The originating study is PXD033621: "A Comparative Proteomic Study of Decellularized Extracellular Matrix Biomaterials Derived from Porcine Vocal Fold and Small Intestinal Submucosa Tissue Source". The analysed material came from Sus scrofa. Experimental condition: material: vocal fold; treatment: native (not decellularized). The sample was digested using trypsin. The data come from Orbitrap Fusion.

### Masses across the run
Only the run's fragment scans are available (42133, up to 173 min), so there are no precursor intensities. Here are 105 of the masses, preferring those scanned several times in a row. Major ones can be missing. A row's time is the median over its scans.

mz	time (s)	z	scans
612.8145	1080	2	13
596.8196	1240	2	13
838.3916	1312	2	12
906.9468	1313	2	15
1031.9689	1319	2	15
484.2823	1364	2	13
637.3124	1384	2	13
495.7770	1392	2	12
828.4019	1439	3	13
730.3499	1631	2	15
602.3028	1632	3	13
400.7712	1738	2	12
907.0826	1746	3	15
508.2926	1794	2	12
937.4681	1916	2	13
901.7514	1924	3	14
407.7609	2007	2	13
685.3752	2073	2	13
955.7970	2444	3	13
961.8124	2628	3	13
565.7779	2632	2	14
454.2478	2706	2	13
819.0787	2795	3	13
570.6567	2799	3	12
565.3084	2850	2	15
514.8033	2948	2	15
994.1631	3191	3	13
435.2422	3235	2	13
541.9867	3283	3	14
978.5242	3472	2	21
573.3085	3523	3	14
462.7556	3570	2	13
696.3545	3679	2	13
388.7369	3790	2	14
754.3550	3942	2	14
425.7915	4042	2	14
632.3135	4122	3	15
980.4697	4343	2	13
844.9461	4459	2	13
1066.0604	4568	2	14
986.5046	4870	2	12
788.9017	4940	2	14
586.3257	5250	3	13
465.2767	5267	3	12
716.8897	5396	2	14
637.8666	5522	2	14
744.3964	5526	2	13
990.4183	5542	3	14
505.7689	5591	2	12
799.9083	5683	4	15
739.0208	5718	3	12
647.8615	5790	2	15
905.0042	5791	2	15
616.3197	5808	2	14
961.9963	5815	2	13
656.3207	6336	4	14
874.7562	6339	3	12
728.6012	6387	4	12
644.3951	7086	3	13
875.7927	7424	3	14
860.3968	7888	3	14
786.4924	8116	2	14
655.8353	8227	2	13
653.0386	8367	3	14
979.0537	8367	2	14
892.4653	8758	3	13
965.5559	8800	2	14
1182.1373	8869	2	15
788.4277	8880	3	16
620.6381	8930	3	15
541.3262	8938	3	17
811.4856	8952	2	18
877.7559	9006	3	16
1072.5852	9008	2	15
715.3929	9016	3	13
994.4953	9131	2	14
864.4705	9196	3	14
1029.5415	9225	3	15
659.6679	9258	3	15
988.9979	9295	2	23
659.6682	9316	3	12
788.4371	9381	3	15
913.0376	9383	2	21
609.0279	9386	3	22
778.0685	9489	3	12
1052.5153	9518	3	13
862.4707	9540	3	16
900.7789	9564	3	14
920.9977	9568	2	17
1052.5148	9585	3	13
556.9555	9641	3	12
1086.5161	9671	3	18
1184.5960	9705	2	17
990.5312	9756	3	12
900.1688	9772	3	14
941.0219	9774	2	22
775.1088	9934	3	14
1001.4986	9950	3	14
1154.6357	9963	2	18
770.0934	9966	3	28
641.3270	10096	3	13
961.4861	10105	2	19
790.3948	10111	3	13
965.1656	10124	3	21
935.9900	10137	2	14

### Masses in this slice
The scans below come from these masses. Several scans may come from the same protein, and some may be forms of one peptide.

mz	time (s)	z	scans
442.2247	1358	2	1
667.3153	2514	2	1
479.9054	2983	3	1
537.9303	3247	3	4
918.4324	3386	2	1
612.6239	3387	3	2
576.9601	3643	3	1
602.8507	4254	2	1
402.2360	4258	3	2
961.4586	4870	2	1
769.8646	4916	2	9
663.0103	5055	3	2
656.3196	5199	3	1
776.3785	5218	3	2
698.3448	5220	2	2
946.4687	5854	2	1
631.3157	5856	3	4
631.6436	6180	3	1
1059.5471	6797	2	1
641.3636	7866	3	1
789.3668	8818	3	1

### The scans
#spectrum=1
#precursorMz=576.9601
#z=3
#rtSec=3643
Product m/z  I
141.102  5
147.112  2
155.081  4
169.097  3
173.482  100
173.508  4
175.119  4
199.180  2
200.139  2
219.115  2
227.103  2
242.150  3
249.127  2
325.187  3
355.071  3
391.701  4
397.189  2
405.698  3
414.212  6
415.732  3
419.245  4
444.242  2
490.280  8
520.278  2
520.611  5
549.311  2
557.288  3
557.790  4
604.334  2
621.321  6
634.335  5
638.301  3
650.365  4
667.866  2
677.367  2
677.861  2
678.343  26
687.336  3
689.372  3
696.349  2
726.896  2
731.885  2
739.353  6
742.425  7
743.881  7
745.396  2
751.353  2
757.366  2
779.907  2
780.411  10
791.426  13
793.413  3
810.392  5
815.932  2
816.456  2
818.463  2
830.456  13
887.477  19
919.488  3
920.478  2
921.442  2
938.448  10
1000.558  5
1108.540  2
Proposed peptide: LYHPNNAQLGMAIMR - very high, 99%
Peaks accounted for:
175.119	y1
397.189	b7-NH3^2+
405.698	b7^2+
414.212	b3
419.245	y3
490.280	y4
621.321	y5
678.343	y6
739.353	b6
791.426	y7
810.392	b7
919.488	y8
938.448	b8

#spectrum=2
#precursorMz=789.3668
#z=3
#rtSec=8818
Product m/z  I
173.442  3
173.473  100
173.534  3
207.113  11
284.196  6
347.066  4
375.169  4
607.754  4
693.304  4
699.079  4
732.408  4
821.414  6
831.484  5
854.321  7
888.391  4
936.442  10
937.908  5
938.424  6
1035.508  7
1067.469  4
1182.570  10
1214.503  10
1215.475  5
Proposed peptide: AYSAVVFDSLVNFVC(cm)HTC(cm)FK - high, 90%
Peaks accounted for:
207.113	a2
375.169	b4-H2O
607.754	y9^2+
693.304	y5
854.321	y6
888.391	y14^2+
1035.508	b10-H2O
1214.503	y9

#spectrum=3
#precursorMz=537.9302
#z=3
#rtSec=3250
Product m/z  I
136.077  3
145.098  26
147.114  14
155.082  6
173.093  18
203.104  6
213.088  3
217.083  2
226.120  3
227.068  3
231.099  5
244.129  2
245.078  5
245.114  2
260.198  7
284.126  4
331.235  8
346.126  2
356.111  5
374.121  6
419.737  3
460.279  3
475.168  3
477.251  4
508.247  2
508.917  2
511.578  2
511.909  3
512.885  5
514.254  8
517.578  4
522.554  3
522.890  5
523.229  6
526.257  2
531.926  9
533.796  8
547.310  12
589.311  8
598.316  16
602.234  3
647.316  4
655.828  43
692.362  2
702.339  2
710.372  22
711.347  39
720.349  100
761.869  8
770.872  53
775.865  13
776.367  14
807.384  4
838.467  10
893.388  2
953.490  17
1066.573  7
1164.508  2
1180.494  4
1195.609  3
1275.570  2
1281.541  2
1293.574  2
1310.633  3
Proposed peptide: ATEDELDKYSEALK - very high, 99%
Peaks accounted for:
136.077	imm(Y)
145.098	a2
147.114	y1
155.082	b2-H2O
173.093	b2
203.104	TE-CO internal
213.088	TE-H2O internal
217.083	SE internal
227.068	ED-H2O internal
231.099	TE internal
244.129	DK internal
245.078	ED internal
260.198	y2
284.126	b3-H2O
331.235	y3
346.126	TED internal
356.111	EDE-H2O internal
374.121	EDE internal
419.737	y7^2+
460.279	y4
475.168	TEDE internal
477.251	y8^2+
514.254	y13^3+
531.926	parent-H2O^3+
533.796	y9^2+
547.310	y5
589.311	y10-H2O^2+
598.316	y10^2+
647.316	y11-NH3^2+
655.828	y11^2+
692.362	y6-H2O
710.372	y6
711.347	y12-H2O^2+
720.349	y12^2+
761.869	y13-H2O^2+
770.872	y13^2+
838.467	y7
953.490	y8
1066.573	y9
1195.609	y10
1281.541	b11
1310.633	y11

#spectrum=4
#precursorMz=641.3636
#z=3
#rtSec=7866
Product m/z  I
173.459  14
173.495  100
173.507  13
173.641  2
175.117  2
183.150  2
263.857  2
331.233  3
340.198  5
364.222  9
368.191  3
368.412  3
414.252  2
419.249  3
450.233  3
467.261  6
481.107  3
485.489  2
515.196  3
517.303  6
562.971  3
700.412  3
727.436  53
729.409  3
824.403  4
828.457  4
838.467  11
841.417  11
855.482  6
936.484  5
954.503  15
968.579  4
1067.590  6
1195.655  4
Proposed peptide: GPNVVGPYGLLQPIADALK - high, 90%
Peaks accounted for:
331.233	y3
340.198	a4
364.222	y7^2+
368.191	b4
419.249	y8-H2O^2+
450.233	b5-NH3
467.261	b5
517.303	y5
727.436	y7
824.403	b9-NH3
838.467	y8-NH3
841.417	b9
855.482	y8
936.484	b10-H2O
954.503	b10
968.579	y9
1067.590	b11
1195.655	b12

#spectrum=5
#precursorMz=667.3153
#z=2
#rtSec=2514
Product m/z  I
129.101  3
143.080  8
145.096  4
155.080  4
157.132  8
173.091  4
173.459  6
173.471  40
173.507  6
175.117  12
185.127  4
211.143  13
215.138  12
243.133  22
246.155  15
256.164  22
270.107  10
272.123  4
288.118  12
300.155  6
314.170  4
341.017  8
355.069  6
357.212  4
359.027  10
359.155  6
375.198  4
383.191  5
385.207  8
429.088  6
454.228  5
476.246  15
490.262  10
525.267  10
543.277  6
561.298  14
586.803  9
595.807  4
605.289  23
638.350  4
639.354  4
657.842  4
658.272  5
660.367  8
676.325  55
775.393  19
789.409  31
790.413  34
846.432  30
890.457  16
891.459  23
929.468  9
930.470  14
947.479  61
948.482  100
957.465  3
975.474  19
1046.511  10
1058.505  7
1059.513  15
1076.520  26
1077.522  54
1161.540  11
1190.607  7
Proposed peptide: ATDAEADVASLN(deam)R - high, 95%
Peaks accounted for:
145.096	a2
155.080	b2-H2O
173.091	b2
175.117	y1
270.107	b3-H2O
288.118	b3
359.155	b4
490.262	y4
561.298	y5
660.367	y6
775.393	y7
846.432	y8
957.465	y9-H2O
975.474	y9
1046.511	y10
1161.540	y11

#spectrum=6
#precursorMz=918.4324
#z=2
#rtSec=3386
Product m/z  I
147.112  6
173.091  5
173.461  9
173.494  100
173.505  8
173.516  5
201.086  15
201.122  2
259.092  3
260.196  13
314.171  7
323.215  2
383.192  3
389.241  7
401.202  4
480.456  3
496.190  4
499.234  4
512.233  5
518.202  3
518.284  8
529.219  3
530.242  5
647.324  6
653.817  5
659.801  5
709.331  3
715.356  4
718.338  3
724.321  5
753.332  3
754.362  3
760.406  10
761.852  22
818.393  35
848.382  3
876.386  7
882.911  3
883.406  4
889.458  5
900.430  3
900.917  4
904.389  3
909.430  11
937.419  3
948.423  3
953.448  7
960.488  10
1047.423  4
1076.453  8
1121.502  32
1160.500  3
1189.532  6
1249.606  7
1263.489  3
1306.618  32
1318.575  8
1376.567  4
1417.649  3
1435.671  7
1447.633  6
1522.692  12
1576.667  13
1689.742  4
Proposed peptide: AELSEGKC(cm)AELEEELK - very high, 99%
Peaks accounted for:
147.112	y1
173.091	a2
201.086	b2
201.122	LS internal
259.092	EE internal
260.196	y2
314.171	b3
383.192	b4-H2O
389.241	y3
401.202	b4
512.233	b5-H2O
518.284	y4
530.242	b5
647.324	y5
653.817	y11^2+
659.801	b12^2+
709.331	y12-H2O^2+
715.356	b7
718.338	y12^2+
724.321	b13^2+
753.332	y13-NH3^2+
760.406	y6
761.852	y13^2+
818.393	y14^2+
848.382	a8
876.386	b8
882.911	y15^2+
883.406	y15^2+ iso1
889.458	y7
909.430	parent-H2O^2+
960.488	y8
1076.453	b10
1121.502	y9
1189.532	b11
1249.606	y10
1306.618	y11
1318.575	b12
1417.649	y12-H2O
1435.671	y12
1447.633	b13
1522.692	y13
1576.667	b14
1689.742	b15

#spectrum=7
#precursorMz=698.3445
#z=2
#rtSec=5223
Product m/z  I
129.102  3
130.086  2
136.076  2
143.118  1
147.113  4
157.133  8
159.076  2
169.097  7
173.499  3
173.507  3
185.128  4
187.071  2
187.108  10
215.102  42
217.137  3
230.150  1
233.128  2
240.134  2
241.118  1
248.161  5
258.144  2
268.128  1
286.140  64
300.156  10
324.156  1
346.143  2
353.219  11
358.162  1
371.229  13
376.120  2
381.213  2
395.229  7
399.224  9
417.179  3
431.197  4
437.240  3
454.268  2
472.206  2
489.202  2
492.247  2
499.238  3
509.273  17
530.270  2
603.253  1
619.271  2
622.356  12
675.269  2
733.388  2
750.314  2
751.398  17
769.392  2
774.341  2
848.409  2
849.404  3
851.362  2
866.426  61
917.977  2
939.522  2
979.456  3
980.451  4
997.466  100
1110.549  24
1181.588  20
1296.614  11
Proposed peptide: VDALMDEINFTK - very high, 99%
Peaks accounted for:
129.102	y1-H2O
130.086	y1-NH3
147.113	y1
157.133	AL-CO internal
159.076	DA-CO internal
185.128	AL internal
187.071	DA internal
187.108	a2
215.102	b2
230.150	y2-H2O
248.161	y2
258.144	a3
268.128	b3-H2O
286.140	b3
300.156	DAL internal
358.162	DEI internal
371.229	a4
376.120	MDE internal
381.213	b4-H2O
395.229	y3
399.224	b4
431.197	DALM internal
472.206	DEIN internal
489.202	LMDE internal
492.247	y4-NH3
499.238	y8^2+
509.273	y4
530.270	b5
622.356	y5
733.388	y6-H2O
751.398	y6
774.341	b7
848.409	y7-H2O
849.404	y7-NH3
866.426	y7
979.456	y8-H2O
997.466	y8
1110.549	y9
1181.588	y10
1296.614	y11

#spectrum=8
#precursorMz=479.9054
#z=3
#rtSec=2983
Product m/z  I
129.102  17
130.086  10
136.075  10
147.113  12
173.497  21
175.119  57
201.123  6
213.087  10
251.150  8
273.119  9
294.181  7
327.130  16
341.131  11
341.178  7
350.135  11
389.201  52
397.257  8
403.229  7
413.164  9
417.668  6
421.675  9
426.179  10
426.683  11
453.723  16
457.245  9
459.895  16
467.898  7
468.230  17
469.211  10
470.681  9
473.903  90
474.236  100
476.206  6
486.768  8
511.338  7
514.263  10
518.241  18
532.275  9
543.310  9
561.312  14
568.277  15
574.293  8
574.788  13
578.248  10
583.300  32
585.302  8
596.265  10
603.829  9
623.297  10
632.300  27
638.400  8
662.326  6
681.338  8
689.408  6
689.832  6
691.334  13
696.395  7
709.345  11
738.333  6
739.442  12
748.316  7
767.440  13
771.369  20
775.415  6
Proposed peptide: RIQLVEEELDR + a calcium ion in place of two protons (+37.947 Da) (site open) - high, 90%
Peaks accounted for:
175.119	y1
273.119	y2-NH3
341.131	y5-H2O^2+
350.135	y5^2+
403.229	y3
453.723	b7^2+
473.903	parent-H2O^3+
474.236	parent-NH3^3+
511.338	b4
514.263	y4-H2O
518.241	b8^2+
532.275	y4
574.788	b9^2+
623.297	b10-H2O^2+
632.300	b10^2+
739.442	b6

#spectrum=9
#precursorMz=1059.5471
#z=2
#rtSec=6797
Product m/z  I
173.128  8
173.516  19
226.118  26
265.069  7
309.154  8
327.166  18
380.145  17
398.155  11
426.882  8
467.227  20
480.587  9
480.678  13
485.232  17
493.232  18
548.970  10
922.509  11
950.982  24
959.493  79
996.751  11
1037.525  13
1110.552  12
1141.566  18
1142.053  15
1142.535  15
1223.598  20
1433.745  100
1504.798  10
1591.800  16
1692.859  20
Proposed peptide: TVPQTSAPIWDESASFLIR - high, 90%
Peaks accounted for:
173.128	a2
226.118	PQ internal
309.154	PQT-H2O internal
327.166	PQT internal
922.509	y8
950.982	y17-NH3^2+
959.493	y17^2+
1037.525	y9
1223.598	y10
1433.745	y12
1504.798	y13
1591.800	y14
1692.859	y15

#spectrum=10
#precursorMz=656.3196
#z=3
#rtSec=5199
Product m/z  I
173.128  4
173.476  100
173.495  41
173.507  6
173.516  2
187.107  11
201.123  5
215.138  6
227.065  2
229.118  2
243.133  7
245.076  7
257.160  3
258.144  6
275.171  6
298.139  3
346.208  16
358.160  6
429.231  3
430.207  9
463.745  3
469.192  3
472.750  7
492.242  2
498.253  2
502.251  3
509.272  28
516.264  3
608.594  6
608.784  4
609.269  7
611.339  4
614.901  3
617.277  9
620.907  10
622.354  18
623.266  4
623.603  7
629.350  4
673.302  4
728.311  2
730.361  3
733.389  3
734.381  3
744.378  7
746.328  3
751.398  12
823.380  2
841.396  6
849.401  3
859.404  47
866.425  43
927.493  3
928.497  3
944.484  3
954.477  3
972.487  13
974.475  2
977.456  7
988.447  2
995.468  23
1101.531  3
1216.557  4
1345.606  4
Proposed peptide: LEK(cm)SIDDLEDELYAQK - moderate, 75%; or other - very low, 25%
Peaks accounted for:
173.128	SI-CO internal
201.123	SI internal
215.138	a2
227.065	ED-H2O internal
229.118	ID internal
243.133	b2
245.076	ED internal
257.160	y2-H2O
258.144	y2-NH3
275.171	y2
346.208	y3
358.160	DLE internal
429.231	b3
430.207	b7^2+
492.242	y4-NH3
498.253	b4-H2O
502.251	K(cm)SID internal
509.272	y4
516.264	b4
608.784	b10^2+
611.339	b5-H2O
622.354	y5
629.350	b5
673.302	b11^2+
733.389	y6-H2O
744.378	b6
751.398	y6
841.396	b7-H2O
849.401	y7-NH3
859.404	b7
866.425	y7
954.477	b8-H2O
972.487	b8
977.456	y8-H2O
995.468	y8
1101.531	b9
1216.557	b10
1345.606	b11

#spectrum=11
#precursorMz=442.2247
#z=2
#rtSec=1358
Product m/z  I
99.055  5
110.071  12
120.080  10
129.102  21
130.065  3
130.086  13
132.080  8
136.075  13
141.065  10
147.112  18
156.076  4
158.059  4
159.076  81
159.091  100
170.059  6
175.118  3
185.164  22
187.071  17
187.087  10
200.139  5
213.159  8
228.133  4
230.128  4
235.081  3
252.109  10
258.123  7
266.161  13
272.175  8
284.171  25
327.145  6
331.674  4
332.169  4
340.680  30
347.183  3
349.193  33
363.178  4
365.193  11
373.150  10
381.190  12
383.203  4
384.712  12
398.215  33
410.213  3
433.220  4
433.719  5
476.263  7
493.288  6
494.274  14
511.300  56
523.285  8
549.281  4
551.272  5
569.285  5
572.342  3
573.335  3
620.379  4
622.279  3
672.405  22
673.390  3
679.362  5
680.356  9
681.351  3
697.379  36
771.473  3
Proposed peptide: DAWLNHK - very high, 99%
Peaks accounted for:
110.071	imm(H)
129.102	y1-H2O
130.086	y1-NH3
147.112	y1
159.076	a2
159.091	imm(W)
187.071	b2
200.139	LN-CO internal
228.133	LN internal
230.128	AW-CO internal
252.109	NH internal
258.123	AW internal
266.161	y2-H2O
284.171	y2
340.680	y5-NH3^2+
349.193	y5^2+
365.193	LNH internal
373.150	b3
381.190	y3-NH3
384.712	y6^2+
398.215	y3
433.220	parent-H2O^2+
493.288	y4-H2O
494.274	y4-NH3
511.300	y4
551.272	WLNH internal
680.356	y5-NH3
697.379	y5

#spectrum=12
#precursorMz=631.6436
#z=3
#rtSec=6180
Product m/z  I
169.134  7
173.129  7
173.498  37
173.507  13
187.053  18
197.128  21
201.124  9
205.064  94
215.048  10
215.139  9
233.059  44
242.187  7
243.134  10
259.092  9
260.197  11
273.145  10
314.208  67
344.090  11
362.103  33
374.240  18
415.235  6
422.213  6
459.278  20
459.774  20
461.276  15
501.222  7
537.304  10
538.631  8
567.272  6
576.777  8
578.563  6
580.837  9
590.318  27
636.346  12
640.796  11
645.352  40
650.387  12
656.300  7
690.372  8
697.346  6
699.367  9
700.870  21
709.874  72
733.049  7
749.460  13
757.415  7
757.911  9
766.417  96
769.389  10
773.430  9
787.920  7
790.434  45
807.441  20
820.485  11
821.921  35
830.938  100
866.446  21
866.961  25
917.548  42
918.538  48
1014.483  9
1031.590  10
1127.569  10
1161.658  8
Proposed peptide: C(cm)AELEEELKTVTN(deam)NLK - high, 95%
Peaks accounted for:
173.129	TV-CO internal
201.124	TV internal
205.064	a2
215.048	b2-H2O
215.139	EL-CO internal
233.059	b2
242.187	y2-H2O
243.134	EL internal
259.092	EE internal
260.197	y2
344.090	b3-H2O
362.103	b3
374.240	y3
459.774	y8^2+
501.222	ELEE internal
580.837	y10^2+
590.318	y5
636.346	y11-H2O^2+
645.352	y11^2+
700.870	y12-H2O^2+
709.874	y12^2+
757.415	y13-H2O^2+
757.911	y13-NH3^2+
766.417	y13^2+
790.434	y7
821.921	y14-H2O^2+
830.938	y14^2+
866.446	y15^2+
918.538	y8

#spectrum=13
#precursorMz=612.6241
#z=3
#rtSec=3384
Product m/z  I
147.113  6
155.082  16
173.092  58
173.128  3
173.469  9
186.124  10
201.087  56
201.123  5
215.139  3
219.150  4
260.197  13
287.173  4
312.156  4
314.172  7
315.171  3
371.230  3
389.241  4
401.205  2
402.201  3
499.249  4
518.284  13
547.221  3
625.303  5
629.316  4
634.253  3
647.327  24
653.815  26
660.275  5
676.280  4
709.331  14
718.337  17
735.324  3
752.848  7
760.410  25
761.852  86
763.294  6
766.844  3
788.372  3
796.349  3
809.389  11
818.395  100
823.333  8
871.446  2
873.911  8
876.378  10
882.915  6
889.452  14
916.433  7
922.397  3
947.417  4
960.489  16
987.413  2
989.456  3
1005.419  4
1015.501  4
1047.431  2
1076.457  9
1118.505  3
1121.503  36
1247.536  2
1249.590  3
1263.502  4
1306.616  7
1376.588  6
The same neutral mass as scan 6, at another charge and at about the same time. Shared peaks include that scan's y9, y10, y11, y11^2+, y12^2+, y13^2+, y14^2+ and y15^2+.
Proposed peptide: AELSEGKC(cm)AELEEELK - very high, 99%
Peaks accounted for:
147.113	y1
173.092	a2
173.128	LS-CO internal
186.124	GK internal
201.087	b2
201.123	LS internal
260.197	y2
314.172	b3
371.230	y3-H2O
389.241	y3
401.205	b4
402.201	SEGK internal
518.284	y4
625.303	y10^2+
629.316	y5-H2O
647.327	y5
653.815	y11^2+
709.331	y12-H2O^2+
718.337	y12^2+
752.848	y13-H2O^2+
760.410	y6
761.852	y13^2+
809.389	y14-H2O^2+
818.395	y14^2+
871.446	y7-H2O
873.911	y15-H2O^2+
876.378	b8
882.915	y15^2+
889.452	y7
947.417	b9
960.489	y8
1076.457	b10
1121.503	y9
1249.590	y10
1306.616	y11

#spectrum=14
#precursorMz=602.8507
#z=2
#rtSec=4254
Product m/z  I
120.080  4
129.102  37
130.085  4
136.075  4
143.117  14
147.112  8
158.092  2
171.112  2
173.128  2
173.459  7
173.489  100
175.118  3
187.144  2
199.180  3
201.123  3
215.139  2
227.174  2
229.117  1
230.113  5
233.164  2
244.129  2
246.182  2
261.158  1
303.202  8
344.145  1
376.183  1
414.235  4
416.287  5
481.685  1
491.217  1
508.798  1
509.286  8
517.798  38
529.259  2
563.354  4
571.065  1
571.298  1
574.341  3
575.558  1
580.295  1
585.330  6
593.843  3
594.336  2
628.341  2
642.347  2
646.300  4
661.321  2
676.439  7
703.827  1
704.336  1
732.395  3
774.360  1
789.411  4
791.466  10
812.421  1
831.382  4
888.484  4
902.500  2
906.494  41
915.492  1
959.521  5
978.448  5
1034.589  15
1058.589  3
Proposed peptide: GLKDDLFLGVK - very high, 99%
Peaks accounted for:
120.080	imm(F)
129.102	y1-H2O
130.085	y1-NH3
143.117	a2
147.112	y1
171.112	b2
201.123	DL-CO internal
229.117	DL internal
233.164	LF-CO internal
244.129	KD internal
246.182	y2
261.158	LF internal
303.202	y3
344.145	DDL internal
414.235	b4
416.287	y4
491.217	DDLF internal
508.798	y9-H2O^2+
509.286	y9-NH3^2+
517.798	y9^2+
529.259	b5
563.354	y5
574.341	y10^2+
593.843	parent-H2O^2+
594.336	parent-NH3^2+
642.347	b6
676.439	y6
789.411	b7
791.466	y7
888.484	y8-H2O
902.500	b8
906.494	y8
959.521	b9
1034.589	y9
1058.589	b10

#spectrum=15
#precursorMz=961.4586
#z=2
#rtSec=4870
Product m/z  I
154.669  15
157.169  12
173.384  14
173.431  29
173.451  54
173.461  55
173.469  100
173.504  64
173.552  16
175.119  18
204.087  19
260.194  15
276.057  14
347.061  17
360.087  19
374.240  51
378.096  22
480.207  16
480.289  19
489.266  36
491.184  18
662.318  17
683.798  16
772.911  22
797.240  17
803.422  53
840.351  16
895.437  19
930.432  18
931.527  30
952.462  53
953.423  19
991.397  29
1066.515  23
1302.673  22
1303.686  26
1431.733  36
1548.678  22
Proposed peptide: C(cm)SELEEELKNVTN(deam)NLK - very high, 98%
Peaks accounted for:
260.194	y2
360.087	b3-H2O
374.240	y3
378.096	b3
489.266	y4
491.184	b4
772.911	y13^2+
803.422	y7
931.527	y8
952.462	parent-H2O^2+
991.397	b8
1302.673	y11
1303.686	y11 iso1
1431.733	y12
1548.678	b13

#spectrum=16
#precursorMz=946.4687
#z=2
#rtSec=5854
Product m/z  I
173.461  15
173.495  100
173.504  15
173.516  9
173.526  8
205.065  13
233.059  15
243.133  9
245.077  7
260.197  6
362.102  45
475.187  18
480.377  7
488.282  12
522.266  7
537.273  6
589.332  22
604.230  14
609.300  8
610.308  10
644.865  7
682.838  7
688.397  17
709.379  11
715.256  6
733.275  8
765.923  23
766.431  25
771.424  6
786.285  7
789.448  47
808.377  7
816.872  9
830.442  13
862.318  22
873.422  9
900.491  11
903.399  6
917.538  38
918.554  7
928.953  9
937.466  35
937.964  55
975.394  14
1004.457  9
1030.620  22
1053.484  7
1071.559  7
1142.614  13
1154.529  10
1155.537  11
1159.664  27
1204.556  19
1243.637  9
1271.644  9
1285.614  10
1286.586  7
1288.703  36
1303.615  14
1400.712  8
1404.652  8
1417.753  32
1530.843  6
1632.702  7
Relative to scan 12, the neutral mass is about 0.99 Da lighter. The peaks in common include scan 12's b2, b3 and y2. Moved by the same mass, divided by the ion's charge: scan 12's y5 to 589.332, y7 to 789.448, y8 to 917.538, y11^2+ to 644.865, y12^2+ to 709.379.
Proposed peptide: C(cm)AELEEELKTVTNNLK - very high, 99%
Peaks accounted for:
205.065	a2
233.059	b2
243.133	EL internal
260.197	y2
362.102	b3
475.187	b4
488.282	y4
589.332	y5
604.230	b5
644.865	y11^2+
688.397	y6
709.379	y12^2+
715.256	b6-H2O
733.275	b6
765.923	y13^2+
766.431	y13^2+ iso1
771.424	y7-H2O
789.448	y7
808.377	b14-NH3^2+
816.872	b14^2+
830.442	y14^2+
862.318	b7
873.422	b15^2+
917.538	y8
937.466	parent-H2O^2+
937.964	parent-NH3^2+
975.394	b8
1030.620	y9
1159.664	y10
1204.556	b10
1285.614	b11-H2O
1286.586	b11-NH3
1288.703	y11
1303.615	b11
1400.712	y12-NH3
1404.652	b12
1417.753	y12
1530.843	y13

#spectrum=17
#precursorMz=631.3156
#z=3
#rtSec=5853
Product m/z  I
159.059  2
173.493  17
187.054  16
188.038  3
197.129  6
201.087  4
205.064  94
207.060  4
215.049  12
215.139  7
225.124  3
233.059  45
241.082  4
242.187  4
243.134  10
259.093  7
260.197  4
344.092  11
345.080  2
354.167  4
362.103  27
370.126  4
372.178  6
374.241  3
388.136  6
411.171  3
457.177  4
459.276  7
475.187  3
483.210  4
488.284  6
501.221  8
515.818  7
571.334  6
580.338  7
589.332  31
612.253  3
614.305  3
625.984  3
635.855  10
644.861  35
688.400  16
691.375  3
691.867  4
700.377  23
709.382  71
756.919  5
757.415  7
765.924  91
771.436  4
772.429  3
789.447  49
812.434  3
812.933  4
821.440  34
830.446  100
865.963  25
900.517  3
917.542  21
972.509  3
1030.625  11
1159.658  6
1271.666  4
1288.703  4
Same neutral mass as scan 16, in a different charge state and at about the same time. Shared peaks include scan 16's y7, y8, y9, y11, y11^2+, y12^2+, y13^2+ and y14^2+.
Proposed peptide: C(cm)AELEEELKTVTNNLK - very high, 99%
Peaks accounted for:
201.087	AE internal
205.064	a2
215.049	b2-H2O
215.139	EL-CO internal
225.124	EL-H2O internal
233.059	b2
241.082	EE-H2O internal
242.187	y2-H2O
243.134	EL internal
259.093	EE internal
260.197	y2
344.092	b3-H2O
354.167	ELE-H2O internal
362.103	b3
370.126	EEE-H2O internal
372.178	ELE internal
374.241	y3
388.136	EEE internal
457.177	b4-H2O
459.276	y8^2+
475.187	b4
488.284	y4
501.221	ELEE internal
515.818	y9^2+
571.334	y10-H2O^2+
580.338	y10^2+
589.332	y5
635.855	y11-H2O^2+
644.861	y11^2+
688.400	y6
700.377	y12-H2O^2+
709.382	y12^2+
756.919	y13-H2O^2+
757.415	y13-NH3^2+
765.924	y13^2+
771.436	y7-H2O
772.429	y7-NH3
789.447	y7
821.440	y14-H2O^2+
830.446	y14^2+
865.963	y15^2+
900.517	y8-NH3
917.542	y8
1030.625	y9
1288.703	y11

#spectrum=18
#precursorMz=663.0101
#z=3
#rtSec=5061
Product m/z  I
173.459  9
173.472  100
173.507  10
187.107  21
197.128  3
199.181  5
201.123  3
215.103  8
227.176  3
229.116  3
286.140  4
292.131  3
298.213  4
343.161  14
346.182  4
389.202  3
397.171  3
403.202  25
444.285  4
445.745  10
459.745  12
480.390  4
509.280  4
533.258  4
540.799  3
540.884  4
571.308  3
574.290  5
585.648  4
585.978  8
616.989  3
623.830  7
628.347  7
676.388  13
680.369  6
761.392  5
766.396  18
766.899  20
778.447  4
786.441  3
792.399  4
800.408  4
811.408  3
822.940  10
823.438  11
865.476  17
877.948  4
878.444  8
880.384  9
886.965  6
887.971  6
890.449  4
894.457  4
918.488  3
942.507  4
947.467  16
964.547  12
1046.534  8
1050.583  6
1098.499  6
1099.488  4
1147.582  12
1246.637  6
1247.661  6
Proposed peptide: DVQIGDIVTVGEC(cm)RPLSK - very high, 99%
Peaks accounted for:
187.107	a2
215.103	b2
286.140	IGD internal
343.161	b3
444.285	y4
574.290	y10^2+
623.830	y11^2+
680.369	y12^2+
761.392	y6
766.396	y14^2+
766.899	y14^2+ iso1
822.940	y15^2+
823.438	y15^2+ iso1
877.948	y16-H2O^2+
878.444	y16-NH3^2+
886.965	y16^2+
890.449	y7
947.467	y8
1046.534	y9
1147.582	y10
1246.637	y11

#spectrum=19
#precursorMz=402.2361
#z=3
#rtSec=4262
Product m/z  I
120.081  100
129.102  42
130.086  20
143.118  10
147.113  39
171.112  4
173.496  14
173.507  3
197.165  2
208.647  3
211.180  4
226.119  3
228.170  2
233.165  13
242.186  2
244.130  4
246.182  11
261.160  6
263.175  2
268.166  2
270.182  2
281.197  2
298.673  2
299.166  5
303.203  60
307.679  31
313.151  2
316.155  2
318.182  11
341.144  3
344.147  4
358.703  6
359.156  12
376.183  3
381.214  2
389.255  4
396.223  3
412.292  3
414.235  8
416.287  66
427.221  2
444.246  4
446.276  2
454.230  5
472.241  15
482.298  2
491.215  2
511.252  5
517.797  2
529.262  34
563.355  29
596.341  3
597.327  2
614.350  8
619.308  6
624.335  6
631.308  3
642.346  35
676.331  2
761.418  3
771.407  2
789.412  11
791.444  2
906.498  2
The same neutral mass as scan 14, at another charge and at about the same time. The peaks in common include that scan's b7, y1, y2, y3, y4, y5, y8 and y9^2+.
Proposed peptide: GLKDDLFLGVK - very high, 99%
Peaks accounted for:
120.081	imm(F)
129.102	y1-H2O
130.086	y1-NH3
143.118	a2
147.113	y1
171.112	b2
208.647	y4^2+
228.170	y2-H2O
233.165	LF-CO internal
242.186	LK internal
244.130	KD internal
246.182	y2
261.160	LF internal
270.182	LGV internal
281.197	b3-H2O
303.203	y3
318.182	FLG internal
344.147	DDL internal
359.156	KDD internal
396.223	b4-H2O
414.235	b4
416.287	y4
472.241	LKDD internal
491.215	DDLF internal
511.252	b5-H2O
517.797	y9^2+
529.262	b5
563.355	y5
614.350	a6
624.335	b6-H2O
642.346	b6
761.418	a7
771.407	b7-H2O
789.412	b7
906.498	y8

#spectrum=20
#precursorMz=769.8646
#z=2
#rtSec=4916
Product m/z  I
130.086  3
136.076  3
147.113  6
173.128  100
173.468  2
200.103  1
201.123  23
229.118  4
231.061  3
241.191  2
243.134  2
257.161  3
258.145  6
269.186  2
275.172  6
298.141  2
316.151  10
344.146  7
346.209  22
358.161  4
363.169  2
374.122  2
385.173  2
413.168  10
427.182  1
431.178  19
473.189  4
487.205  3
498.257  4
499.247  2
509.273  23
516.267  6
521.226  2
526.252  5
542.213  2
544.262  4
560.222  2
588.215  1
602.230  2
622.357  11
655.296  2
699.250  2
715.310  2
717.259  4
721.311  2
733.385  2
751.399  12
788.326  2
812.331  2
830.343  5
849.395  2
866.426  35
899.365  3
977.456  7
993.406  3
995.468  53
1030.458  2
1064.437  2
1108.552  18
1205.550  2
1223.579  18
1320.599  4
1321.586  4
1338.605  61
Proposed peptide: SIDDLEDELYAQK - very high, 99%
Peaks accounted for:
130.086	y1-NH3
136.076	imm(Y)
147.113	y1
173.128	a2
200.103	AQ internal
201.123	b2
229.118	ID internal
231.061	DD internal
243.134	LE internal
257.161	y2-H2O
258.145	y2-NH3
275.172	y2
298.141	b3-H2O
316.151	b3
344.146	IDD internal
346.209	y3
358.161	DLE internal
363.169	YAQ internal
374.122	EDE internal
413.168	b4-H2O
431.178	b4
473.189	DDLE internal
487.205	LEDE internal
509.273	y4
516.267	a5
521.226	DELY internal
526.252	b5-H2O
544.262	b5
622.357	y5
655.296	b6-H2O
733.385	y6-H2O
751.399	y6
788.326	b7
849.395	y7-NH3
866.426	y7
899.365	b8-H2O
977.456	y8-H2O
995.468	y8
1030.458	b9
1108.552	y9
1223.579	y10
1320.599	y11-H2O
1321.586	y11-NH3
1338.605	y11

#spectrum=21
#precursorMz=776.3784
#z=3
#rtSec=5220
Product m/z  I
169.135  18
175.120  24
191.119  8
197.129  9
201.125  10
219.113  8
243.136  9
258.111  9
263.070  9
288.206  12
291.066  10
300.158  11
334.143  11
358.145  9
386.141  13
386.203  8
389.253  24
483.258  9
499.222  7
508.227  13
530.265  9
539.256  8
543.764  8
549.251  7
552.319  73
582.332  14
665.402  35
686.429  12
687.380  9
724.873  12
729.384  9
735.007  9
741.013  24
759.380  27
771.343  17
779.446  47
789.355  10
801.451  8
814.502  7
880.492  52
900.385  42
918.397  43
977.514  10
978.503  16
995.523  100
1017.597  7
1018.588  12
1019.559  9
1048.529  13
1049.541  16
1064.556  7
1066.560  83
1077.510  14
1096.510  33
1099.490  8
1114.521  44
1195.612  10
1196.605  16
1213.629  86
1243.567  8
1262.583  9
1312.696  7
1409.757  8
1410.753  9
Proposed peptide: EC(cm)LEKQEPVFADTNIYTLR - very high, 99%
Peaks accounted for:
169.135	PV-CO internal
175.120	y1
191.119	FA-CO internal
197.129	PV internal
219.113	FA internal
243.136	LE internal
258.111	QE internal
263.070	a2
288.206	y2
291.066	b2
334.143	FAD internal
386.141	b3-H2O
386.203	EKQ internal
389.253	y3
483.258	KQEP internal
499.222	b8-H2O^2+
508.227	b8^2+
530.265	PVFAD internal
549.251	b9-NH3^2+
552.319	y4
665.402	y5
771.343	b6-H2O
779.446	y6
789.355	b6
880.492	y7
900.385	b7-H2O
918.397	b7
977.514	y8-H2O
978.503	y8-NH3
995.523	y8
1049.541	y9-NH3
1066.560	y9
1096.510	b9-H2O
1114.521	b9
1195.612	y10-H2O
1196.605	y10-NH3
1213.629	y10
1243.567	b10-H2O
1312.696	y11
1409.757	y12
1410.753	y12 iso1

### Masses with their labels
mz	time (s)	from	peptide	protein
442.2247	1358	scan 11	DAWLNHK	[histone H3]-lysine(4) N-trimethyltransferase (A0A4X1W4Q5)
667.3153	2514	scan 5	ATDAEADVASLN(deam)R	TPM1
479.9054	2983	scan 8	RIQLVEEELDR + a calcium ion in place of two protons (+37.947 Da) (site open)	TPM1 (or a close relative)
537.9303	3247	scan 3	ATEDELDKYSEALK	a variant or close relative of TPM1
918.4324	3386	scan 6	AELSEGKC(cm)AELEEELK	TPM1
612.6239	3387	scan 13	AELSEGKC(cm)AELEEELK	TPM1
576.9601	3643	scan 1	LYHPNNAQLGMAIMR	[histone H3]-lysine(4) N-trimethyltransferase (A0A4X1W4Q5)
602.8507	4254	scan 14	GLKDDLFLGVK	[histone H3]-lysine(4) N-trimethyltransferase (A0A4X1W4Q5)
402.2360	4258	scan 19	GLKDDLFLGVK	[histone H3]-lysine(4) N-trimethyltransferase (A0A4X1W4Q5)
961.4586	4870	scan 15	C(cm)SELEEELKNVTN(deam)NLK	a variant or close relative of TPM1
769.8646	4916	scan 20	SIDDLEDELYAQK	TPM1
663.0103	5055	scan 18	DVQIGDIVTVGEC(cm)RPLSK	RPS11
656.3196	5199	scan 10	LEK(cm)SIDDLEDELYAQK (uncertain)	TPM1, if the peptide is right
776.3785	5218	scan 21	EC(cm)LEKQEPVFADTNIYTLR	[histone H3]-lysine(4) N-trimethyltransferase (A0A4X1W4Q5)
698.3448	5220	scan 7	VDALMDEINFTK	Keratin, type II cytoskeletal 5 (A0A4X1WBQ8) (or a close relative)
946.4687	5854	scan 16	C(cm)AELEEELKTVTNNLK	TPM1
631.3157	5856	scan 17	C(cm)AELEEELKTVTNNLK	TPM1
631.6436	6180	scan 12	C(cm)AELEEELKTVTN(deam)NLK	TPM1
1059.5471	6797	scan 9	TVPQTSAPIWDESASFLIR	ESYT1
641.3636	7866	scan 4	GPNVVGPYGLLQPIADALK	MT-ND1
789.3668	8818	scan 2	AYSAVVFDSLVNFVC(cm)HTC(cm)FK	[histone H3]-lysine(4) N-trimethyltransferase (A0A4X1W4Q5)

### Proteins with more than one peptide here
- Scans 1, 2, 11, 14, 19 and 21: 5 peptides of [histone H3]-lysine(4) N-trimethyltransferase (A0A4X1W4Q5). These scans cover residues 38-57, 81-87, 282-292, 334-352 and 384-398 of its 490 residues.
- Scans 3, 5, 6, 8, 12, 13, 15, 16, 17 and 20: 7 peptides of Tropomyosin alpha-1 chain (TPM1, P42639) or of its close relatives. Scan 10 may belong here too.